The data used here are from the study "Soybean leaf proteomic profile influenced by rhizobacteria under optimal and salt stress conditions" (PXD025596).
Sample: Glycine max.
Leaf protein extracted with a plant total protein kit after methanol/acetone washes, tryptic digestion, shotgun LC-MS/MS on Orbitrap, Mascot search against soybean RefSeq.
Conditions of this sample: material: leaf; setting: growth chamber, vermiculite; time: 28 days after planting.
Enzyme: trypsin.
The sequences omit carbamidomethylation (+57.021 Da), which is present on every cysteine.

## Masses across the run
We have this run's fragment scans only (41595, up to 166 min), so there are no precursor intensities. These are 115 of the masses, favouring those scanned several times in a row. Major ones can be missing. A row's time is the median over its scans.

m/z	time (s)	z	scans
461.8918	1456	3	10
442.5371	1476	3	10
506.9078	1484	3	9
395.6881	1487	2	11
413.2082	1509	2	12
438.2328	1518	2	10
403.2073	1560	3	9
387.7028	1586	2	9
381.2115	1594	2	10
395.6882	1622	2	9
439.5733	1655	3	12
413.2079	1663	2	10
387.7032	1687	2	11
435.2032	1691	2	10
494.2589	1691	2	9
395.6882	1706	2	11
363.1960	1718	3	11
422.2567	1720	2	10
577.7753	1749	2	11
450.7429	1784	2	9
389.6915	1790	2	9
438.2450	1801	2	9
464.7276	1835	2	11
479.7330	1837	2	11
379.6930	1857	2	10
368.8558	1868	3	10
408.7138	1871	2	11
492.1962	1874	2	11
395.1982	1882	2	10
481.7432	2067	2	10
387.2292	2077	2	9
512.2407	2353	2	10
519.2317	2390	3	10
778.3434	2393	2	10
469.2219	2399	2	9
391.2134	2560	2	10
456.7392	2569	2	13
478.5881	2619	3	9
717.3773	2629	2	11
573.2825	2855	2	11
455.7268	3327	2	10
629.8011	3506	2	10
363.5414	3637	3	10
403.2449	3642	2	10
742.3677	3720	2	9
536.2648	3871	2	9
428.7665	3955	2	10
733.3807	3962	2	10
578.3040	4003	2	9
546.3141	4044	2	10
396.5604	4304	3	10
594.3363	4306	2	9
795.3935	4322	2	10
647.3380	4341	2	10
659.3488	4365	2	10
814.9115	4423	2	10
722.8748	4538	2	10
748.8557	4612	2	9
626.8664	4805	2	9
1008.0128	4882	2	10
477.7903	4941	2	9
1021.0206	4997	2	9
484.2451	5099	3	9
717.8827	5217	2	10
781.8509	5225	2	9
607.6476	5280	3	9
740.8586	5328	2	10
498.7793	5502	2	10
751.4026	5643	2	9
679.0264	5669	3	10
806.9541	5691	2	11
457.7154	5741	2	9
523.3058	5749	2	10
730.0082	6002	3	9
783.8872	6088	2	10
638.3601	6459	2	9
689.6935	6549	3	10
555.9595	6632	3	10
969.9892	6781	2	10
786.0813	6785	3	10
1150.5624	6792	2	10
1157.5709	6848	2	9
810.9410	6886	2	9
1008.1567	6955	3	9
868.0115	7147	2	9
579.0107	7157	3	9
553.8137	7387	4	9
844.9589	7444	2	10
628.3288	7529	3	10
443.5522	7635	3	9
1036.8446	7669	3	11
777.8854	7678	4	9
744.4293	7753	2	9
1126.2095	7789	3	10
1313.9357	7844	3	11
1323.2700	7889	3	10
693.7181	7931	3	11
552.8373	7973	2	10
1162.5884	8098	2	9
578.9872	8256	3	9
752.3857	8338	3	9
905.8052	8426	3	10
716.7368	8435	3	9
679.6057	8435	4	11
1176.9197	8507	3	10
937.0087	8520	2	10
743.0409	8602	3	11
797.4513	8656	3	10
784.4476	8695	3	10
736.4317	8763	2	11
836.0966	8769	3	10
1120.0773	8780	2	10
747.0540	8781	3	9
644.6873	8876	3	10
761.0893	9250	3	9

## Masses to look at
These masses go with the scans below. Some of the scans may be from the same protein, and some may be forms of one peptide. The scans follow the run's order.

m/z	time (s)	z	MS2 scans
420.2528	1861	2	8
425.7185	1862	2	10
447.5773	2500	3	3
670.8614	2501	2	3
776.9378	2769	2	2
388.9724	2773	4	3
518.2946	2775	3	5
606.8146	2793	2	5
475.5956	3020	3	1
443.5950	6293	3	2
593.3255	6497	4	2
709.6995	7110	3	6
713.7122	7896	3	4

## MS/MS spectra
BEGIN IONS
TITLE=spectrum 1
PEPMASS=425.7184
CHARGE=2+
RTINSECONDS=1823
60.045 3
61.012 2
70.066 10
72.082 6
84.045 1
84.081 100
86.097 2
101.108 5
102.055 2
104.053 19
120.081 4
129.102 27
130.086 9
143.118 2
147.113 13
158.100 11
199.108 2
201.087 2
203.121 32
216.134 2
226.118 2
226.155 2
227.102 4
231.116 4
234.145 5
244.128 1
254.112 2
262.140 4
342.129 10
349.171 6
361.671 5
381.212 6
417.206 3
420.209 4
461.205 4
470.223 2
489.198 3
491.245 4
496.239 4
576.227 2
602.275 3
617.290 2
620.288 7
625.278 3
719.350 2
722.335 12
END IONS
Candidate sequences:
1) KPEDFSK | firm, 99%
Protein: a variant or close relative of Chlorophyll a-b binding protein, chloroplastic (LOC100806585, A0A0R0I8Z5)
Identified fragments: 60.045 is immonium S; 70.066 is immonium P; 84.045 is immonium E-H2O; 84.081 is immonium K-NH3; 101.108 is a1; 102.055 is immonium E; 120.081 is immonium F; 129.102 is y1-H2O; 130.086 is y1-NH3; 147.113 is y1; 216.134 is y2-H2O; 226.155 is b2; 227.102 is b4-NH3²⁺; 234.145 is y2; 342.129 is internal-PED; 361.671 is y6²⁺; 381.212 is y3; 417.206 is precursor-NH3²⁺; 470.223 is b4; 489.198 is internal-PEDF; 496.239 is y4; 576.227 is internal-PEDFS; 617.290 is b5; 625.278 is y5; 722.335 is y6

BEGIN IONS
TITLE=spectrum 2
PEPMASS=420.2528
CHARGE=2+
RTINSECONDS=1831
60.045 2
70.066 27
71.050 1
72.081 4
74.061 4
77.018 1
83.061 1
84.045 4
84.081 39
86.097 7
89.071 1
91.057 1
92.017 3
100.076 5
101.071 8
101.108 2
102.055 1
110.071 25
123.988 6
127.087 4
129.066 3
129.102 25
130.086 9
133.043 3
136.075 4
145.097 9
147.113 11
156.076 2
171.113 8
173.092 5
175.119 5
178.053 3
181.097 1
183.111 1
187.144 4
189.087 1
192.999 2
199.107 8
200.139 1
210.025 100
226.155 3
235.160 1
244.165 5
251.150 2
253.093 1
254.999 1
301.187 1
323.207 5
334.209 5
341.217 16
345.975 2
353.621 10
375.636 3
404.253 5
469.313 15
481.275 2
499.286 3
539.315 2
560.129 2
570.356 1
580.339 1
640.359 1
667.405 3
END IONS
Candidate sequences:
1) KATPTPPK | firm, 99%
Protein: Chlorophyll a-b binding protein, chloroplastic (LOC100806585, A0A0R0I8Z5)
Identified fragments: 70.066 is immonium P; 74.061 is immonium T; 84.081 is immonium K-NH3; 101.108 is a1; 129.102 is y1-H2O; 130.086 is y1-NH3; 147.113 is y1; 183.111 is b2-NH3; 200.139 is b2; 226.155 is y2-H2O; 244.165 is y2; 301.187 is b3; 323.207 is y3-H2O; 341.217 is y3; 481.275 is b5-H2O; 499.286 is b5; 539.315 is y5; 640.359 is y6

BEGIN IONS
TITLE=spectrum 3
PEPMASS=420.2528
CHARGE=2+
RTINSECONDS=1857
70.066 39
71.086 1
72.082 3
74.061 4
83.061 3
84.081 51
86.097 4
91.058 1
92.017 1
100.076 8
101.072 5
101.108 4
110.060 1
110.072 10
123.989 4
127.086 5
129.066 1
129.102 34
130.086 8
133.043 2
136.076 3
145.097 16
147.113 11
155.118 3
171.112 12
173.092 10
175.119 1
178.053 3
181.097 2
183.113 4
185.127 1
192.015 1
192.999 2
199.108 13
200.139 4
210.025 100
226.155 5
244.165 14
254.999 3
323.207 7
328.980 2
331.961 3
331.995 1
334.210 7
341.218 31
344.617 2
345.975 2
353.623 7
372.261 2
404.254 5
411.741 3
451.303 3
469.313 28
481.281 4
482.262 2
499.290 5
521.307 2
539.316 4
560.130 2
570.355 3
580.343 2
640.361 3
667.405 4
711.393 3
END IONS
Same precursor as scan 2 and at about the same time. Shared peaks include that scan's b2, b5, y1, y2, y3, y5 and y6.
Candidate sequences:
1) KATPTPPK | firm, 99%
Protein: Chlorophyll a-b binding protein, chloroplastic (LOC100806585, A0A0R0I8Z5)
Identified fragments: 70.066 is immonium P; 74.061 is immonium T; 84.081 is immonium K-NH3; 101.108 is a1; 129.102 is y1-H2O; 130.086 is y1-NH3; 147.113 is y1; 183.113 is b2-NH3; 200.139 is b2; 226.155 is y2-H2O; 244.165 is y2; 323.207 is y3-H2O; 341.218 is y3; 411.741 is precursor-NH3²⁺; 481.281 is b5-H2O; 482.262 is b5-NH3; 499.290 is b5; 521.307 is y5-H2O; 539.316 is y5; 640.361 is y6; 711.393 is y7

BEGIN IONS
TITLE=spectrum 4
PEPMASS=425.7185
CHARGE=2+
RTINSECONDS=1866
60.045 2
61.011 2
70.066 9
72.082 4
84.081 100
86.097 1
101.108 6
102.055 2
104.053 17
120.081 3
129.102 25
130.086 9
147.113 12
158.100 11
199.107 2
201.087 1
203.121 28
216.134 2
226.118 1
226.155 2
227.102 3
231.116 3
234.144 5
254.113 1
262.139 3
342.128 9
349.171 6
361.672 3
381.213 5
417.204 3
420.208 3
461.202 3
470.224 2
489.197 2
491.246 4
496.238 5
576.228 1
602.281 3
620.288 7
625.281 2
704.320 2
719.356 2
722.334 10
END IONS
Same precursor as scan 1. The peaks in common include that scan's b4, y1, y2, y3, y4, y5, y6 and y6²⁺.
Candidate sequences:
1) KPEDFSK | firm, 99%
Protein: a variant or close relative of Chlorophyll a-b binding protein, chloroplastic (LOC100806585, A0A0R0I8Z5)
Identified fragments: 60.045 is immonium S; 70.066 is immonium P; 84.081 is immonium K-NH3; 101.108 is a1; 102.055 is immonium E; 120.081 is immonium F; 129.102 is y1-H2O; 130.086 is y1-NH3; 147.113 is y1; 216.134 is y2-H2O; 226.155 is b2; 227.102 is b4-NH3²⁺; 234.144 is y2; 342.128 is internal-PED; 361.672 is y6²⁺; 381.213 is y3; 417.204 is precursor-NH3²⁺; 470.224 is b4; 489.197 is internal-PEDF; 496.238 is y4; 576.228 is internal-PEDFS; 625.281 is y5; 704.320 is b6; 722.334 is y6
Another precursor seems to contribute: MVEAASDK, 2+, precursor 425.70. Ions: 231.116 is b2; 262.139 is y2; 349.171 is y3; 420.208 is y4; 491.246 is y5; 620.288 is y6; 719.356 is y7

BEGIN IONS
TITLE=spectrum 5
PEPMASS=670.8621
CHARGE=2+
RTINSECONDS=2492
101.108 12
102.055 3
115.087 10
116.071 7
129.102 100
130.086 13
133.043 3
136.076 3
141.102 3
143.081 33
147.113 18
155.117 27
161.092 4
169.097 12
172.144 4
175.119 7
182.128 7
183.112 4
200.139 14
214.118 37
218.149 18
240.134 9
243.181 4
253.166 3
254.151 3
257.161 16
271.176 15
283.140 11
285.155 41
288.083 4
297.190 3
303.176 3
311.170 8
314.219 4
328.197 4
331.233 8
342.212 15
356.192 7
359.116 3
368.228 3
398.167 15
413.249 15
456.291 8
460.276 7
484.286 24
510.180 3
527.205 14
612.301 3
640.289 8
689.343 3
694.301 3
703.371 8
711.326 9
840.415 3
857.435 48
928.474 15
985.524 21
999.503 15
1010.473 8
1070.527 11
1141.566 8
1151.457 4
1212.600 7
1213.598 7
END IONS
Candidate sequences:
1) KAAAAAPANDELAK | firm, 99%
Protein: Chlorophyll a-b binding protein, chloroplastic (LOC100806585, A0A0R0I8Z5)
Identified fragments: 101.108 is a1; 102.055 is immonium E; 129.102 is y1-H2O; 130.086 is y1-NH3; 147.113 is y1; 172.144 is a2; 182.128 is b2-H2O; 183.112 is b2-NH3; 200.139 is b2; 214.118 is internal-AAA; 218.149 is y2; 240.134 is internal-AAP; 243.181 is a3; 253.166 is b3-H2O; 254.151 is b3-NH3; 271.176 is b3; 283.140 is internal-PAN; 285.155 is internal-AAAA; 311.170 is internal-AAAP; 314.219 is a4; 331.233 is y3; 342.212 is b4; 359.116 is internal-NDE; 398.167 is internal-PAND; 413.249 is b5; 456.291 is a6; 460.276 is y4; 484.286 is b6; 527.205 is internal-PANDE; 640.289 is internal-PANDEL; 689.343 is y6; 840.415 is y8-NH3; 857.435 is y8; 928.474 is y9; 999.503 is y10; 1010.473 is b11; 1141.566 is y12; 1212.600 is y13; 1213.598 is y13+i

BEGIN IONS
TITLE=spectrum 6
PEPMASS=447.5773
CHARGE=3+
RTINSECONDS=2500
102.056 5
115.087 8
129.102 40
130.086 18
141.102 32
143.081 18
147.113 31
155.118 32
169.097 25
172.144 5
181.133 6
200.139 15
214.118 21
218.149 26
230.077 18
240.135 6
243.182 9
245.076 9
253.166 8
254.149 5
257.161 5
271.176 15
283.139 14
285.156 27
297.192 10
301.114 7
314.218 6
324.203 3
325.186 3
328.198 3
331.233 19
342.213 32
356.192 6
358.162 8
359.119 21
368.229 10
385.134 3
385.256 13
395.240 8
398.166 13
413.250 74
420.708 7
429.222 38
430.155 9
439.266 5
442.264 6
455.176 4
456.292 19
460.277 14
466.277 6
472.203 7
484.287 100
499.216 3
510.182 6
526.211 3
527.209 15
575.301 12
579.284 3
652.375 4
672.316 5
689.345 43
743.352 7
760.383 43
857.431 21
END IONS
The same neutral mass as scan 5, at another charge and at about the same time. Recurring here: scan 5's b5, b6, y1, y2, y3, y4, y6 and y8.
Candidate sequences:
1) KAAAAAPANDELAK | firm, 99%
Protein: Chlorophyll a-b binding protein, chloroplastic (LOC100806585, A0A0R0I8Z5)
Identified fragments: 102.056 is immonium E; 115.087 is internal-AA-CO; 129.102 is y1-H2O; 130.086 is y1-NH3; 141.102 is internal-AP-CO; 143.081 is internal-AA; 147.113 is y1; 169.097 is internal-AP; 172.144 is a2; 200.139 is b2; 214.118 is internal-AAA; 218.149 is y2; 230.077 is internal-ND; 240.135 is internal-AAP; 243.182 is a3; 245.076 is internal-DE; 253.166 is b3-H2O; 254.149 is b3-NH3; 271.176 is b3; 283.139 is internal-PAN; 285.156 is internal-AAAA; 301.114 is internal-AND; 314.218 is a4; 324.203 is b4-H2O; 325.186 is b4-NH3; 331.233 is y3; 342.213 is b4; 358.162 is internal-DEL; 359.119 is internal-NDE; 385.256 is a5; 395.240 is b5-H2O; 398.166 is internal-PAND; 413.250 is b5; 420.708 is y8-NH3²⁺; 429.222 is y8²⁺; 430.155 is internal-ANDE; 442.264 is y4-H2O; 456.292 is a6; 460.277 is y4; 466.277 is b6-H2O; 472.203 is internal-NDEL; 484.287 is b6; 527.209 is internal-PANDE; 575.301 is y5; 652.375 is b8; 672.316 is y6-NH3; 689.345 is y6; 743.352 is y7-NH3; 760.383 is y7; 857.431 is y8

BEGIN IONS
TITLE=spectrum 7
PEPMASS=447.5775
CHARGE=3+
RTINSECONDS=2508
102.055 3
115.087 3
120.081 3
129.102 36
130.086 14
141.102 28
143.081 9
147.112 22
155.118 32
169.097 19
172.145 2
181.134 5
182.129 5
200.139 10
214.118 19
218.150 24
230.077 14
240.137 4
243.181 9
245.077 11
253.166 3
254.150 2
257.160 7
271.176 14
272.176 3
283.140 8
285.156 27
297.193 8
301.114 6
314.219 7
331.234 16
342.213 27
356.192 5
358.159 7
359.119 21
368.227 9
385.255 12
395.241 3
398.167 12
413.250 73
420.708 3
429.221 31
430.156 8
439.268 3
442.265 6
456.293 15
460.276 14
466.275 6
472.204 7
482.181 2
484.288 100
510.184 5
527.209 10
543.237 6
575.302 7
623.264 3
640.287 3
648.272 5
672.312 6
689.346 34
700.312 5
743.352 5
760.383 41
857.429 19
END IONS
Same precursor as scan 6 and at about the same time. The peaks in common include that scan's y2, y3, y4, y5, y6, y7, y8 and y8²⁺.
Candidate sequences:
1) KAAAAAPANDELAK | firm, 99%
Protein: Chlorophyll a-b binding protein, chloroplastic (LOC100806585, A0A0R0I8Z5)
Identified fragments: 102.055 is immonium E; 115.087 is internal-AA-CO; 129.102 is y1-H2O; 130.086 is y1-NH3; 141.102 is internal-AP-CO; 143.081 is internal-AA; 147.112 is y1; 169.097 is internal-AP; 172.145 is a2; 182.129 is b2-H2O; 200.139 is b2; 214.118 is internal-AAA; 218.150 is y2; 230.077 is internal-ND; 243.181 is a3; 245.077 is internal-DE; 253.166 is b3-H2O; 254.150 is b3-NH3; 271.176 is b3; 283.140 is internal-PAN; 285.156 is internal-AAAA; 301.114 is internal-AND; 314.219 is a4; 331.234 is y3; 342.213 is b4; 358.159 is internal-DEL; 359.119 is internal-NDE; 385.255 is a5; 395.241 is b5-H2O; 398.167 is internal-PAND; 413.250 is b5; 420.708 is y8-NH3²⁺; 429.221 is y8²⁺; 430.156 is internal-ANDE; 442.265 is y4-H2O; 456.293 is a6; 460.276 is y4; 466.275 is b6-H2O; 472.204 is internal-NDEL; 484.288 is b6; 527.209 is internal-PANDE; 575.302 is y5; 672.312 is y6-NH3; 689.346 is y6; 743.352 is y7-NH3; 760.383 is y7; 857.429 is y8

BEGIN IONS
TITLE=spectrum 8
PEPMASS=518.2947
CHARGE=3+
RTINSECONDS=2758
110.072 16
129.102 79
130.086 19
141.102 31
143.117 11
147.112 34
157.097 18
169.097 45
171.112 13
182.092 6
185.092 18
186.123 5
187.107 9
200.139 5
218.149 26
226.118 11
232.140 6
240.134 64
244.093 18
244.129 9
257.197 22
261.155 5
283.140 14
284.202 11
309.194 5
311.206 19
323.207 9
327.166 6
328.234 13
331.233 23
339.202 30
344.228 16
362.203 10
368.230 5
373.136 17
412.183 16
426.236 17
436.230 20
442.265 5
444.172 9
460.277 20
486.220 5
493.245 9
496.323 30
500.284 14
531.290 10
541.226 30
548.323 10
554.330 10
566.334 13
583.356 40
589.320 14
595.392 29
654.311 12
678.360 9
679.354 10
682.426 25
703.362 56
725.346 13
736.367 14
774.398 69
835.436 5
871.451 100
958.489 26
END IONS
Candidate sequences:
1) KKPAAVSPANEELAK | firm, 99%
Protein: a variant or close relative of Chlorophyll a-b binding protein, chloroplastic (LOC100806585, A0A0R0I8Z5)
Identified fragments: 129.102 is b2²⁺; 130.086 is y1-NH3; 141.102 is internal-PA-CO; 143.117 is internal-AV-CO; 147.112 is y1; 157.097 is internal-SP-CO; 169.097 is internal-PA; 171.112 is internal-AV; 185.092 is internal-SP; 187.107 is internal-VS; 200.139 is y2-H2O; 218.149 is y2; 240.134 is internal-PAA; 244.093 is internal-NE; 257.197 is b2; 283.140 is internal-PAN; 331.233 is y3; 339.202 is internal-PAAV; 368.230 is internal-KPAA; 373.136 is internal-NEE; 412.183 is internal-PANE; 426.236 is internal-PAAVS; 436.230 is y8²⁺; 442.265 is y4-H2O; 444.172 is internal-ANEE; 460.277 is y4; 486.220 is internal-NEEL; 496.323 is b5; 541.226 is internal-PANEE; 589.320 is y5; 595.392 is b6; 654.311 is internal-PANEEL; 682.426 is b7; 703.362 is y6; 774.398 is y7; 871.451 is y8; 958.489 is y9

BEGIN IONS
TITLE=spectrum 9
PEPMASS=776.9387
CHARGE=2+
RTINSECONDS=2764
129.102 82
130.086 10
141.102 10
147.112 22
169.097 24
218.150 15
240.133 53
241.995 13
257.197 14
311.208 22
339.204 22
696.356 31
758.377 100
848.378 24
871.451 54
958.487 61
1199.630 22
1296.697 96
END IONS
The same neutral mass as scan 8, at another charge and at about the same time. Recurring here: that scan's b2, y1, y2, y8 and y9.
Candidate sequences:
1) KKPAAVSPANEELAK | good, 90%
Protein: a variant or close relative of Chlorophyll a-b binding protein, chloroplastic (LOC100806585, A0A0R0I8Z5)
Identified fragments: 129.102 is y1-H2O; 130.086 is y1-NH3; 141.102 is internal-PA-CO; 147.112 is y1; 169.097 is internal-PA; 218.150 is y2; 240.133 is internal-PAA; 257.197 is b2; 339.204 is internal-PAAV; 871.451 is y8; 958.487 is y9; 1199.630 is y12; 1296.697 is y13

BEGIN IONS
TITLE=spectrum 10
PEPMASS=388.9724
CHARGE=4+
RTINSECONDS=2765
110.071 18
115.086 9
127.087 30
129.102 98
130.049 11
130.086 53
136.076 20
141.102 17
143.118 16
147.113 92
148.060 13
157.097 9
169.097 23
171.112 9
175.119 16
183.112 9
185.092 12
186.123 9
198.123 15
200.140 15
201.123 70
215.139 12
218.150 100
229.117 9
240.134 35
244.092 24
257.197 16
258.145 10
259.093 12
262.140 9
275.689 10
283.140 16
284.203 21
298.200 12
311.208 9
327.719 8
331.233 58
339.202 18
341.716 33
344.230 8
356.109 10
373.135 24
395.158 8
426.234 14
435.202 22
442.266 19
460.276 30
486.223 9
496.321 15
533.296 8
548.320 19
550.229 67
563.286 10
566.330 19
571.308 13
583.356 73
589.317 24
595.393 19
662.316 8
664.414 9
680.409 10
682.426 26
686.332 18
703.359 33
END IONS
Same neutral mass as scan 8, in a different charge state and at about the same time. Recurring here: scan 8's b6, b7, y1, y2, y3, y4, y5 and y6.
Candidate sequences:
1) KKPAAVSPANEELAK | firm, 99%
Protein: a variant or close relative of Chlorophyll a-b binding protein, chloroplastic (LOC100806585, A0A0R0I8Z5)
Identified fragments: 129.102 is b2²⁺; 130.086 is y1-NH3; 141.102 is internal-PA-CO; 143.118 is internal-AV-CO; 147.113 is y1; 157.097 is internal-SP-CO; 169.097 is internal-PA; 171.112 is internal-AV; 185.092 is internal-SP; 200.140 is y2-H2O; 201.123 is y2-NH3; 218.150 is y2; 240.134 is internal-PAA; 244.092 is internal-NE; 257.197 is b2; 258.145 is internal-AVS; 259.093 is internal-EE; 283.140 is internal-PAN; 298.200 is b6²⁺; 331.233 is y3; 339.202 is internal-PAAV; 341.716 is b7²⁺; 373.135 is internal-NEE; 426.234 is internal-PAAVS; 442.266 is y4-H2O; 460.276 is y4; 496.321 is b5; 571.308 is y5-H2O; 589.317 is y5; 595.393 is b6; 664.414 is b7-H2O; 682.426 is b7; 686.332 is y6-NH3; 703.359 is y6

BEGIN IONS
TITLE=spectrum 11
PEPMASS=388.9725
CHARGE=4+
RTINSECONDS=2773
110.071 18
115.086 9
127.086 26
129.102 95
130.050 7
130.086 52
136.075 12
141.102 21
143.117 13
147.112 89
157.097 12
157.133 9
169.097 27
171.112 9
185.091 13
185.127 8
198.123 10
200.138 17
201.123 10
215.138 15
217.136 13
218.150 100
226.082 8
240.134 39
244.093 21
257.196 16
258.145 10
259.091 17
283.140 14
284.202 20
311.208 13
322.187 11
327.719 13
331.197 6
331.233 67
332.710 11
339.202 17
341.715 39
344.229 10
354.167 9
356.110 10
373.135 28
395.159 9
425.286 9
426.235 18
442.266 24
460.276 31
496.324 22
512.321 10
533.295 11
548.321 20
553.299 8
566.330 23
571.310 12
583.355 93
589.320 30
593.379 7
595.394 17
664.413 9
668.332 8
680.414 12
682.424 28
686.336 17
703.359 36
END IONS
The same precursor as scan 10 and at about the same time. Shared peaks include scan 10's b7, b7²⁺, y1, y2, y3, y4, y5 and y6.
Candidate sequences:
1) KKPAAVSPANEELAK | firm, 99%
Protein: a variant or close relative of Chlorophyll a-b binding protein, chloroplastic (LOC100806585, A0A0R0I8Z5)
Identified fragments: 129.102 is b2²⁺; 130.086 is y1-NH3; 141.102 is internal-PA-CO; 143.117 is internal-AV-CO; 147.112 is y1; 157.097 is internal-SP-CO; 157.133 is internal-LA-CO; 169.097 is internal-PA; 171.112 is internal-AV; 185.091 is internal-SP; 185.127 is internal-LA; 200.138 is y2-H2O; 201.123 is y2-NH3; 218.150 is y2; 226.082 is internal-NE-H2O; 240.134 is internal-PAA; 244.093 is internal-NE; 257.196 is b2; 258.145 is internal-AVS; 259.091 is internal-EE; 283.140 is internal-PAN; 322.187 is b10³⁺; 331.233 is y3; 332.710 is b7-H2O²⁺; 339.202 is internal-PAAV; 341.715 is b7²⁺; 373.135 is internal-NEE; 425.286 is b4; 426.235 is internal-PAAVS; 442.266 is y4-H2O; 460.276 is y4; 496.324 is b5; 571.310 is y5-H2O; 589.320 is y5; 595.394 is b6; 664.413 is b7-H2O; 682.424 is b7; 686.336 is y6-NH3; 703.359 is y6

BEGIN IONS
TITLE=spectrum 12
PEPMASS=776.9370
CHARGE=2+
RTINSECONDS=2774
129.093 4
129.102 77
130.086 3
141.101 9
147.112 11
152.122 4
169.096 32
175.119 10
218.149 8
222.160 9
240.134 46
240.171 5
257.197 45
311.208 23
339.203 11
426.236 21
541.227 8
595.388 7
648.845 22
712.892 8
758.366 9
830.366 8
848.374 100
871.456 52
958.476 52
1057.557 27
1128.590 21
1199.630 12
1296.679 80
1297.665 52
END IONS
Same neutral mass as scan 10, in a different charge state and at about the same time. Recurring here: that scan's b2, b6, y1 and y2.
Candidate sequences:
1) KKPAAVSPANEELAK | firm, 99%
Protein: a variant or close relative of Chlorophyll a-b binding protein, chloroplastic (LOC100806585, A0A0R0I8Z5)
Identified fragments: 129.102 is y1-H2O; 130.086 is y1-NH3; 141.101 is internal-PA-CO; 147.112 is y1; 169.096 is internal-PA; 218.149 is y2; 240.134 is internal-PAA; 240.171 is b2-NH3; 257.197 is b2; 339.203 is internal-PAAV; 426.236 is internal-PAAVS; 541.227 is internal-PANEE; 595.388 is b6; 648.845 is y13²⁺; 712.892 is y14²⁺; 871.456 is y8; 958.476 is y9; 1057.557 is y10; 1128.590 is y11; 1199.630 is y12; 1296.679 is y13

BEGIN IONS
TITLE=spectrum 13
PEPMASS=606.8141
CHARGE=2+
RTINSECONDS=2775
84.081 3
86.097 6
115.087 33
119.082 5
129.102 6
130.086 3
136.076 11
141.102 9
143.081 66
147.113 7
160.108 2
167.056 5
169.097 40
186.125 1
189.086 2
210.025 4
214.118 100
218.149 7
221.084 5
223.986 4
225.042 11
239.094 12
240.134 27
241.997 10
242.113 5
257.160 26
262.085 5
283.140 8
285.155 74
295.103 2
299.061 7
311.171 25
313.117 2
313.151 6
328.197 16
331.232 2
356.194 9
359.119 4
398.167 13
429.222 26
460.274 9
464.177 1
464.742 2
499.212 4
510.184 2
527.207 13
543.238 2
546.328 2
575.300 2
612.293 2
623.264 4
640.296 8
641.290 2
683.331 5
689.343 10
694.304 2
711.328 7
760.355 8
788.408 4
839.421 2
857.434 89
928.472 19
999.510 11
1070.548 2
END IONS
Compared with scan 5, this peptide measures about 128.10 Da lighter. The peaks in common include scan 5's y1, y2, y3, y4, y6, y8, y9 and y10. Shifted by that mass: that scan's b3 to 143.081 (b2 here), b4 to 214.118 (b3 here), b5 to 285.155 (b4 here), b6 to 356.194 (b5 here).
Candidate sequences:
1) AAAAAPANDELAK | firm, 99%
Protein: Chlorophyll a-b binding protein, chloroplastic (LOC100806585, A0A0R0I8Z5)
Identified fragments: 84.081 is immonium K-NH3; 86.097 is immonium L/I; 115.087 is a2; 129.102 is y1-H2O; 130.086 is y1-NH3; 141.102 is internal-AP-CO; 143.081 is b2; 147.113 is y1; 169.097 is internal-AP; 186.125 is a3; 214.118 is b3; 218.149 is y2; 240.134 is internal-AAP; 257.160 is a4; 283.140 is internal-PAN; 285.155 is b4; 311.171 is internal-AAAP; 328.197 is a5; 331.232 is y3; 356.194 is b5; 359.119 is internal-NDE; 398.167 is internal-PAND; 429.222 is y8²⁺; 460.274 is y4; 464.742 is y9²⁺; 527.207 is internal-PANDE; 575.300 is y5; 640.296 is internal-PANDEL; 689.343 is y6; 839.421 is y8-H2O; 857.434 is y8; 928.472 is y9; 999.510 is y10; 1070.548 is y11

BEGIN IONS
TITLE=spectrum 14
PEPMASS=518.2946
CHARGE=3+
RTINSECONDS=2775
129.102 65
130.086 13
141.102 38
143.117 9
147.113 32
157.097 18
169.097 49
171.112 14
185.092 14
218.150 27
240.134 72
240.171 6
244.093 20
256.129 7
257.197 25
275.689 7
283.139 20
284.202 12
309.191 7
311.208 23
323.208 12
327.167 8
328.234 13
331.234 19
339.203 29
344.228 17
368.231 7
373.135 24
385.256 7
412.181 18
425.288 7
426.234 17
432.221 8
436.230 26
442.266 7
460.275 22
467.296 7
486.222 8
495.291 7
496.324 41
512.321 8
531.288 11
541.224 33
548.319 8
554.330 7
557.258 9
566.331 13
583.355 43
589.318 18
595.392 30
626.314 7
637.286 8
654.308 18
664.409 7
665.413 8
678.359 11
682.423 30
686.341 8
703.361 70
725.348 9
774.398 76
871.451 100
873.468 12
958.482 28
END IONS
Same precursor as scan 8 and at about the same time. Shared peaks include that scan's y3, y4, y5, y6, y7, y8, y8²⁺ and y9.
Candidate sequences:
1) KKPAAVSPANEELAK | firm, 99%
Protein: a variant or close relative of Chlorophyll a-b binding protein, chloroplastic (LOC100806585, A0A0R0I8Z5)
Identified fragments: 129.102 is b2²⁺; 130.086 is y1-NH3; 141.102 is internal-PA-CO; 143.117 is internal-AV-CO; 147.113 is y1; 157.097 is internal-SP-CO; 169.097 is internal-PA; 171.112 is internal-AV; 185.092 is internal-SP; 218.150 is y2; 240.134 is internal-PAA; 240.171 is b2-NH3; 244.093 is internal-NE; 256.129 is internal-SPA; 257.197 is b2; 283.139 is internal-PAN; 331.234 is y3; 339.203 is internal-PAAV; 368.231 is internal-KPAA; 373.135 is internal-NEE; 412.181 is internal-PANE; 425.288 is b4; 426.234 is internal-PAAVS; 436.230 is y8²⁺; 442.266 is y4-H2O; 460.275 is y4; 486.222 is internal-NEEL; 496.324 is b5; 541.224 is internal-PANEE; 589.318 is y5; 595.392 is b6; 654.308 is internal-PANEEL; 664.409 is b7-H2O; 682.423 is b7; 686.341 is y6-NH3; 703.361 is y6; 774.398 is y7; 871.451 is y8; 958.482 is y9

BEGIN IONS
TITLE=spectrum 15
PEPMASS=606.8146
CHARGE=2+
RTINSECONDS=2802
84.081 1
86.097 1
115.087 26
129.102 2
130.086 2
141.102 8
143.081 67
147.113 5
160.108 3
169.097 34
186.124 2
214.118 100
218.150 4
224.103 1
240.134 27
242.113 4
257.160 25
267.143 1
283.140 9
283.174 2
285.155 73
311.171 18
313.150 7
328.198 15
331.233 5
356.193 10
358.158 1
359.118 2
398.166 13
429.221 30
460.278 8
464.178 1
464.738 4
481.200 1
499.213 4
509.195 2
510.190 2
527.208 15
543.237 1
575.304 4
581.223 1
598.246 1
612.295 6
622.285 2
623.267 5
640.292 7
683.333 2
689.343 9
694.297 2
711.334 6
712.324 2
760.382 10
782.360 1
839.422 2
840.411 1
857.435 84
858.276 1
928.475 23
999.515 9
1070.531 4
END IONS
Same precursor as scan 13 and at about the same time. The peaks in common include that scan's y4, y5, y6, y8, y8²⁺, y9, y9²⁺ and y10.
Candidate sequences:
1) AAAAAPANDELAK | firm, 99%
Protein: Chlorophyll a-b binding protein, chloroplastic (LOC100806585, A0A0R0I8Z5)
Identified fragments: 84.081 is immonium K-NH3; 86.097 is immonium L/I; 115.087 is a2; 129.102 is y1-H2O; 130.086 is y1-NH3; 141.102 is internal-AP-CO; 143.081 is b2; 147.113 is y1; 169.097 is internal-AP; 186.124 is a3; 214.118 is b3; 218.150 is y2; 240.134 is internal-AAP; 257.160 is a4; 267.143 is b4-H2O; 283.140 is internal-PAN; 285.155 is b4; 311.171 is internal-AAAP; 328.198 is a5; 331.233 is y3; 356.193 is b5; 358.158 is internal-DEL; 359.118 is internal-NDE; 398.166 is internal-PAND; 429.221 is y8²⁺; 460.278 is y4; 464.738 is y9²⁺; 527.208 is internal-PANDE; 575.304 is y5; 640.292 is internal-PANDEL; 689.343 is y6; 760.382 is y7; 839.422 is y8-H2O; 840.411 is y8-NH3; 857.435 is y8; 928.475 is y9; 999.515 is y10

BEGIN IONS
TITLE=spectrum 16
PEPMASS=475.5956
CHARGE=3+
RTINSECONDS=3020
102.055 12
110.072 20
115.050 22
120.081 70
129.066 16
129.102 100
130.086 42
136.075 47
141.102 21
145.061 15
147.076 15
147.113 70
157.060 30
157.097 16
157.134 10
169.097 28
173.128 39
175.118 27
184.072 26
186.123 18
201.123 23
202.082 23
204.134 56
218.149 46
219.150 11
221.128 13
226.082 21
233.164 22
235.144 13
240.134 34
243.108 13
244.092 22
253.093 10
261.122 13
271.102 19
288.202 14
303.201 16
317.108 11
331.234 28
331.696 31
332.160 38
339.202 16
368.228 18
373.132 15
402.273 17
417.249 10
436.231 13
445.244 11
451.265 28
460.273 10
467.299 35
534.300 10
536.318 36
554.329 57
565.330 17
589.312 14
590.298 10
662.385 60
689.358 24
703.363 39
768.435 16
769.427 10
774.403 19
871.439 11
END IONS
Against scan 12, this peptide measures about 128.09 Da lighter. Recurring here: that scan's y1, y2 and y8. Moved by the same mass: scan 12's b6 to 467.299 (b5 here).
Candidate sequences:
1) KPAAVSPANEELAK | firm, 99%
Protein: a variant or close relative of Chlorophyll a-b binding protein, chloroplastic (LOC100806585, A0A0R0I8Z5)
Identified fragments: 102.055 is immonium E; 129.102 is y1-H2O; 130.086 is y1-NH3; 147.113 is y1; 201.123 is y2-NH3; 218.149 is y2; 240.134 is internal-PAA; 331.234 is y3; 339.202 is internal-PAAV; 368.228 is b4; 373.132 is internal-NEE; 436.231 is y8²⁺; 460.273 is y4; 467.299 is b5; 536.318 is b6-H2O; 554.329 is b6; 589.312 is y5; 703.363 is y6; 774.403 is y7; 871.439 is y8

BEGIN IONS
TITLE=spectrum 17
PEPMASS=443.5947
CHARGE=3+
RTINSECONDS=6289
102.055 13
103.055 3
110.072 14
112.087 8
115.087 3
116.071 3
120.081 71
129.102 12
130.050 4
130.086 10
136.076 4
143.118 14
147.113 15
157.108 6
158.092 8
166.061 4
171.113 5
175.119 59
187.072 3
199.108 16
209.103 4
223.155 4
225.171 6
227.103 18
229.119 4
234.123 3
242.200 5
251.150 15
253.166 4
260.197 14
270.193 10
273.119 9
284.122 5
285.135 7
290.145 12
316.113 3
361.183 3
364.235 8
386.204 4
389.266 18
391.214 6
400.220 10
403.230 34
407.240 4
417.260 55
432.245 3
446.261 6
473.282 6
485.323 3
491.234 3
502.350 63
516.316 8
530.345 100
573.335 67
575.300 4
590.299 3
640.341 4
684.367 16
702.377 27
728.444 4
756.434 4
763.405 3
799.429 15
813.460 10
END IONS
Candidate sequences:
1) RIFLPEGLLDR | firm, 99%
Protein: Chlorophyll a-b binding protein, chloroplastic (LOC100806585, A0A0R0I8Z5)
Identified fragments: 102.055 is immonium E; 112.087 is immonium R-NH3; 120.081 is immonium F; 143.118 is internal-GL-CO; 157.108 is y1-H2O; 158.092 is y1-NH3; 171.113 is internal-GL; 175.119 is y1; 187.072 is internal-EG; 199.108 is internal-PE-CO; 227.103 is internal-PE; 229.119 is internal-LD; 242.200 is a2; 253.166 is b2-NH3; 270.193 is b2; 273.119 is y2-NH3; 284.122 is internal-PEG; 290.145 is y2; 386.204 is y3-NH3; 389.266 is a3; 391.214 is y7-H2O²⁺; 400.220 is y7²⁺; 403.230 is y3; 417.260 is b3; 502.350 is a4; 516.316 is y4; 530.345 is b4; 573.335 is y5; 684.367 is y6-H2O; 702.377 is y6; 728.444 is a6; 756.434 is b6; 799.429 is y7; 813.460 is b7

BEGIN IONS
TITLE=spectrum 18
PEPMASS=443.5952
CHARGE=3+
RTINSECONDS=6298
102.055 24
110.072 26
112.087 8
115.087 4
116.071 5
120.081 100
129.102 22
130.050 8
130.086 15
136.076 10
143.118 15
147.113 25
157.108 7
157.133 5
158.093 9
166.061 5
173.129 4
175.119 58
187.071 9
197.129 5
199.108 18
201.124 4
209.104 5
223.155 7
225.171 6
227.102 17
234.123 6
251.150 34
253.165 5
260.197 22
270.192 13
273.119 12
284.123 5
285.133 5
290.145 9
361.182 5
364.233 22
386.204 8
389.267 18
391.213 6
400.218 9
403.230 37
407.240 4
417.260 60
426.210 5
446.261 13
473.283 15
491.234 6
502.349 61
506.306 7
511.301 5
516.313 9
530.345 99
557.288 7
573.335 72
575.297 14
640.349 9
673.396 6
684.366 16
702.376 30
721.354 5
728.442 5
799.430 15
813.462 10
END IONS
Same precursor as scan 17 and at about the same time. The peaks in common include that scan's y1, y2, y3, y4, y5, y6, y7 and y7²⁺.
Candidate sequences:
1) RIFLPEGLLDR | firm, 99%
Protein: Chlorophyll a-b binding protein, chloroplastic (LOC100806585, A0A0R0I8Z5)
Identified fragments: 102.055 is immonium E; 112.087 is immonium R-NH3; 120.081 is immonium F; 157.108 is y1-H2O; 158.093 is y1-NH3; 175.119 is y1; 187.071 is internal-EG; 199.108 is internal-PE-CO; 227.102 is internal-PE; 253.165 is b2-NH3; 270.192 is b2; 273.119 is y2-NH3; 284.123 is internal-PEG; 290.145 is y2; 386.204 is y3-NH3; 389.267 is a3; 391.213 is y7-H2O²⁺; 400.218 is y7²⁺; 403.230 is y3; 417.260 is b3; 502.349 is a4; 516.313 is y4; 530.345 is b4; 573.335 is y5; 684.366 is y6-H2O; 702.376 is y6; 799.430 is y7; 813.462 is b7

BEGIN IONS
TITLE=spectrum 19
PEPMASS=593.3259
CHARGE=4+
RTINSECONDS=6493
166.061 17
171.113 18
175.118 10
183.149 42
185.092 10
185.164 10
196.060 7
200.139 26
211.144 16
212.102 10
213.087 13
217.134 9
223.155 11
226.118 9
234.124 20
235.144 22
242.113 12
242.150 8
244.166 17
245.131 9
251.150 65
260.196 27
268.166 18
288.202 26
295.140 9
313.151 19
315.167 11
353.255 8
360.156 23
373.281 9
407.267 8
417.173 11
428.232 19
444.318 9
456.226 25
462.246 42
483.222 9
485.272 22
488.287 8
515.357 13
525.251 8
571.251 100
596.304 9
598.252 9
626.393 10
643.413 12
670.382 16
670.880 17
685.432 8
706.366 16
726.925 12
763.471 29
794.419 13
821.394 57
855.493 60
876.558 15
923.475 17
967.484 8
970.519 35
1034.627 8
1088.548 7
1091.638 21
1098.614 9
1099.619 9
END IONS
Candidate sequences:
1) LHPGGPFDPLGLAKDPDQAALLK | firm, 99%
Protein: a variant or close relative of Chlorophyll a-b binding protein, chloroplastic (LOC100806585, A0A0R0I8Z5)
Identified fragments: 212.102 is internal-PGG; 223.155 is a2; 242.150 is internal-GLA; 251.150 is b2; 260.196 is y2; 268.166 is internal-PLG; 315.167 is internal-AKD; 360.156 is internal-PFD; 373.281 is y3; 417.173 is internal-GPFD; 444.318 is y4; 456.226 is internal-PGGPF; 462.246 is b5; 483.222 is internal-PDQAA; 515.357 is y5; 571.251 is internal-PGGPFD; 596.304 is internal-PDQAAL; 643.413 is y6; 670.382 is y13²⁺; 670.880 is y13²⁺+i; 706.366 is b7; 726.925 is y14²⁺; 821.394 is b8; 855.493 is y8; 970.519 is y9; 1088.548 is b11; 1098.614 is y10; 1099.619 is y10+i

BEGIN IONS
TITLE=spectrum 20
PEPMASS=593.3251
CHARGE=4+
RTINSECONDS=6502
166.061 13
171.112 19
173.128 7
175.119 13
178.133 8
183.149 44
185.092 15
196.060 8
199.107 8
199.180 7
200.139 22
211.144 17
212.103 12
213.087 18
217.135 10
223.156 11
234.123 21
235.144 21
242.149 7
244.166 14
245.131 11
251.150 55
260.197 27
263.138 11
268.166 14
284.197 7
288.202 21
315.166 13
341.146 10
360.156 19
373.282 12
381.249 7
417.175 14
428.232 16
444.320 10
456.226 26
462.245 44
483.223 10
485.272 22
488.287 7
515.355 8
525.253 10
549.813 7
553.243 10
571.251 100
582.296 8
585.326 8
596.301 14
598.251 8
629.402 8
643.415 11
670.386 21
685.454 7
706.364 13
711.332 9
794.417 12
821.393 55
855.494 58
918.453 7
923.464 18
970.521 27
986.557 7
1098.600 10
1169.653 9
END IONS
Same precursor as scan 19 and at about the same time. The peaks in common include scan 19's y2, y3, y4, y5, y6, y8, y9 and y13²⁺.
Candidate sequences:
1) LHPGGPFDPLGLAKDPDQAALLK | firm, 99%
Protein: a variant or close relative of Chlorophyll a-b binding protein, chloroplastic (LOC100806585, A0A0R0I8Z5)
Identified fragments: 212.103 is internal-PGG; 223.156 is a2; 242.149 is internal-GLA; 251.150 is b2; 260.197 is y2; 268.166 is internal-PLG; 284.197 is internal-LGL; 315.166 is internal-AKD; 341.146 is internal-PDQ; 360.156 is internal-PFD; 373.282 is y3; 381.249 is internal-PLGL; 417.175 is internal-GPFD; 444.320 is y4; 456.226 is internal-PGGPF; 462.245 is b5; 483.223 is internal-PDQAA; 515.355 is y5; 549.813 is y10²⁺; 571.251 is internal-PGGPFD; 585.326 is y11²⁺; 596.301 is internal-PDQAAL; 643.415 is y6; 670.386 is y13²⁺; 706.364 is b7; 821.393 is b8; 855.494 is y8; 918.453 is b9; 970.521 is y9; 1169.653 is y11

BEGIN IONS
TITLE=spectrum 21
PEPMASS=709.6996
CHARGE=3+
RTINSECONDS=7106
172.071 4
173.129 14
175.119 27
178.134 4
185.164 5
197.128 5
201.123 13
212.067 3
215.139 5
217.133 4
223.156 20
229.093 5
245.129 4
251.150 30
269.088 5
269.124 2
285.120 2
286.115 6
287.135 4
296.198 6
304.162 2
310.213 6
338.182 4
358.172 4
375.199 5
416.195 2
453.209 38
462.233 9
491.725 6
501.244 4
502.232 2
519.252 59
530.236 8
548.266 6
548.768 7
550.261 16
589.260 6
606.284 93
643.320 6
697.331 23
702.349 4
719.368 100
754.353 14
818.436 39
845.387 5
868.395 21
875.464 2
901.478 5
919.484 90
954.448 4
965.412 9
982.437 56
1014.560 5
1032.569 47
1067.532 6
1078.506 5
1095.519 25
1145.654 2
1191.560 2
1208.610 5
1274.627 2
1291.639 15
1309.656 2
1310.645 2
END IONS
Candidate sequences:
1) HLSDPFGNNLLTVISGSAER | firm, 99%
Protein: a variant or close relative of Chlorophyll a-b binding protein, chloroplastic (LOC100806585, A0A0R0I8Z5)
Identified fragments: 172.071 is internal-GN; 173.129 is internal-LS-CO; 175.119 is y1; 197.128 is internal-LT-H2O; 201.123 is internal-LS; 215.139 is internal-LT; 217.133 is internal-PF-CO; 223.156 is a2; 229.093 is internal-NN; 245.129 is internal-PF; 251.150 is b2; 286.115 is internal-GNN; 287.135 is y2-NH3; 304.162 is y2; 338.182 is b3; 358.172 is y3-NH3; 375.199 is y3; 416.195 is internal-PFGN; 453.209 is b4; 462.233 is y4; 491.725 is b9²⁺; 501.244 is y5-H2O; 519.252 is y5; 530.236 is internal-PFGNN; 548.266 is b10²⁺; 548.768 is b10²⁺+i; 550.261 is b5; 589.260 is y6-NH3; 606.284 is y6; 643.320 is internal-PFGNNL; 697.331 is b6; 719.368 is y7; 754.353 is b7; 818.436 is y8; 868.395 is b8; 901.478 is y9-H2O; 919.484 is y9; 954.448 is a9; 965.412 is b9-NH3; 982.437 is b9; 1014.560 is y10-H2O; 1032.569 is y10; 1067.532 is a10; 1095.519 is b10; 1145.654 is y11; 1208.610 is b11; 1291.639 is b12-H2O; 1309.656 is b12

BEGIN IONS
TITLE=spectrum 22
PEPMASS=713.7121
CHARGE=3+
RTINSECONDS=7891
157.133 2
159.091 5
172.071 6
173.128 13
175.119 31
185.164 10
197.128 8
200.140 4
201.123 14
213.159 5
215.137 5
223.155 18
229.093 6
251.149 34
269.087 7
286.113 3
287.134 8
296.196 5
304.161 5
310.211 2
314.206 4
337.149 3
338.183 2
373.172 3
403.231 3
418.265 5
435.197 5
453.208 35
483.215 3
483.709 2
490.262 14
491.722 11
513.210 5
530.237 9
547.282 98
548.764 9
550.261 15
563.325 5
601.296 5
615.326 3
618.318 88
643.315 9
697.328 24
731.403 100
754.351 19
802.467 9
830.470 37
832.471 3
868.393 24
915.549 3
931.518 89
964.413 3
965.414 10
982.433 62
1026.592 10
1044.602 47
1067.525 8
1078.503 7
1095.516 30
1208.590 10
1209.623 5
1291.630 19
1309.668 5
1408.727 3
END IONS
Candidate sequences:
1) HLSDPFGNNLLTVIAGSVER | firm, 99%
Protein: a variant or close relative of Chlorophyll a-b binding protein, chloroplastic (LOC100806585, A0A0R0I8Z5)
Identified fragments: 172.071 is internal-GN; 173.128 is internal-LS-CO; 175.119 is y1; 185.164 is internal-VI-CO; 197.128 is internal-LT-H2O; 201.123 is internal-LS; 213.159 is internal-VI; 215.137 is internal-LT; 223.155 is a2; 229.093 is internal-NN; 251.149 is b2; 286.113 is internal-GNN; 287.134 is y2-NH3; 296.196 is internal-LTV-H2O; 304.161 is y2; 314.206 is internal-LTV; 338.183 is b3; 373.172 is internal-GSVE; 403.231 is y3; 435.197 is b4-H2O; 453.208 is b4; 490.262 is y4; 491.722 is b9²⁺; 530.237 is internal-PFGNN; 547.282 is y5; 550.261 is b5; 601.296 is y6-NH3; 618.318 is y6; 643.315 is internal-PFGNNL; 697.328 is b6; 731.403 is y7; 754.351 is b7; 830.470 is y8; 868.393 is b8; 931.518 is y9; 965.414 is b9-NH3; 982.433 is b9; 1026.592 is y10-H2O; 1044.602 is y10; 1067.525 is a10; 1095.516 is b10; 1291.630 is b12-H2O; 1408.727 is b13

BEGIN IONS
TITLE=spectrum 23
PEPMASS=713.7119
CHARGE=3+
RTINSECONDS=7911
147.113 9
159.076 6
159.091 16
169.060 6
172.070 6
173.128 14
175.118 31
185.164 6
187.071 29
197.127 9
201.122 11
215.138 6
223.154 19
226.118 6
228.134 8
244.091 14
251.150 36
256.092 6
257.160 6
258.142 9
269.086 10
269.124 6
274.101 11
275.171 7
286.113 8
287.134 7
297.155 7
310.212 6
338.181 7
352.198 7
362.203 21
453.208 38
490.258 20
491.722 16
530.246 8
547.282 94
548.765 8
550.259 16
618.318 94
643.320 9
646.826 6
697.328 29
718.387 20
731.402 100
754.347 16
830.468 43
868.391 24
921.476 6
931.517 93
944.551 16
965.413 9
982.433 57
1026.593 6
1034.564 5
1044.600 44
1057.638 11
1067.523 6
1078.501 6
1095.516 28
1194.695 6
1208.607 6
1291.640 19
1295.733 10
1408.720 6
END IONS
The same precursor as scan 22 and at about the same time. Shared peaks include that scan's y1, y4, y5, y6, y7, y8, y9 and y10.
Candidate sequences:
1) HLSDPFGNNLLTVIAGSVER | firm, 99%
Protein: a variant or close relative of Chlorophyll a-b binding protein, chloroplastic (LOC100806585, A0A0R0I8Z5)
Identified fragments: 172.070 is internal-GN; 173.128 is internal-LS-CO; 175.118 is y1; 197.127 is internal-LT-H2O; 201.122 is internal-LS; 215.138 is internal-LT; 223.154 is a2; 228.134 is internal-NL; 251.150 is b2; 286.113 is internal-GNN; 287.134 is y2-NH3; 338.181 is b3; 453.208 is b4; 490.258 is y4; 491.722 is b9²⁺; 547.282 is y5; 550.259 is b5; 618.318 is y6; 643.320 is internal-PFGNNL; 697.328 is b6; 731.402 is y7; 754.347 is b7; 830.468 is y8; 868.391 is b8; 931.517 is y9; 965.413 is b9-NH3; 982.433 is b9; 1026.593 is y10-H2O; 1044.600 is y10; 1067.523 is a10; 1078.501 is b10-NH3; 1095.516 is b10; 1208.607 is b11; 1291.640 is b12-H2O; 1408.720 is b13
Another precursor seems to contribute: SGEGGEINVTHLLLGIWSQK, 3+, precursor 713.38. Ions: 147.113 is y1; 274.101 is b3; 275.171 is y2; 362.203 is y3; 718.387 is y6; 944.551 is y8; 1057.638 is y9; 1194.695 is y10

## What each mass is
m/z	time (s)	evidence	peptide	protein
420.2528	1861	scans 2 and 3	KATPTPPK	Chlorophyll a-b binding protein, chloroplastic (A0A0R0I8Z5)
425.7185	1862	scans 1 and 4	KPEDFSK	a variant or close relative of Chlorophyll a-b binding protein, chloroplastic (A0A0R0I8Z5)
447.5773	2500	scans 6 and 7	KAAAAAPANDELAK	Chlorophyll a-b binding protein, chloroplastic (A0A0R0I8Z5)
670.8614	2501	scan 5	KAAAAAPANDELAK	Chlorophyll a-b binding protein, chloroplastic (A0A0R0I8Z5)
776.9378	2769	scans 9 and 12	KKPAAVSPANEELAK	a variant or close relative of Chlorophyll a-b binding protein, chloroplastic (A0A0R0I8Z5)
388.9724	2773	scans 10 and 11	KKPAAVSPANEELAK	a variant or close relative of Chlorophyll a-b binding protein, chloroplastic (A0A0R0I8Z5)
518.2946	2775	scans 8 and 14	KKPAAVSPANEELAK	a variant or close relative of Chlorophyll a-b binding protein, chloroplastic (A0A0R0I8Z5)
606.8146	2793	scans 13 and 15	AAAAAPANDELAK	Chlorophyll a-b binding protein, chloroplastic (A0A0R0I8Z5)
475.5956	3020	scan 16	KPAAVSPANEELAK	a variant or close relative of Chlorophyll a-b binding protein, chloroplastic (A0A0R0I8Z5)
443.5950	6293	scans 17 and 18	RIFLPEGLLDR	Chlorophyll a-b binding protein, chloroplastic (A0A0R0I8Z5)
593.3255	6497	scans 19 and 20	LHPGGPFDPLGLAKDPDQAALLK	a variant or close relative of Chlorophyll a-b binding protein, chloroplastic (A0A0R0I8Z5)
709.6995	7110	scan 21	HLSDPFGNNLLTVISGSAER	a variant or close relative of Chlorophyll a-b binding protein, chloroplastic (A0A0R0I8Z5)
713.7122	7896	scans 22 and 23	HLSDPFGNNLLTVIAGSVER	a variant or close relative of Chlorophyll a-b binding protein, chloroplastic (A0A0R0I8Z5)

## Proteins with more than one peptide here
- Scans 1, 2, 3, 4, 5, 6, 7, 8, 9, 10, 11, 12, 13, 14, 15, 16, 17, 18, 19, 20, 21, 22 and 23: 10 peptides of Chlorophyll a-b binding protein, chloroplastic (LOC100806585, A0A0R0I8Z5) or of its close relatives.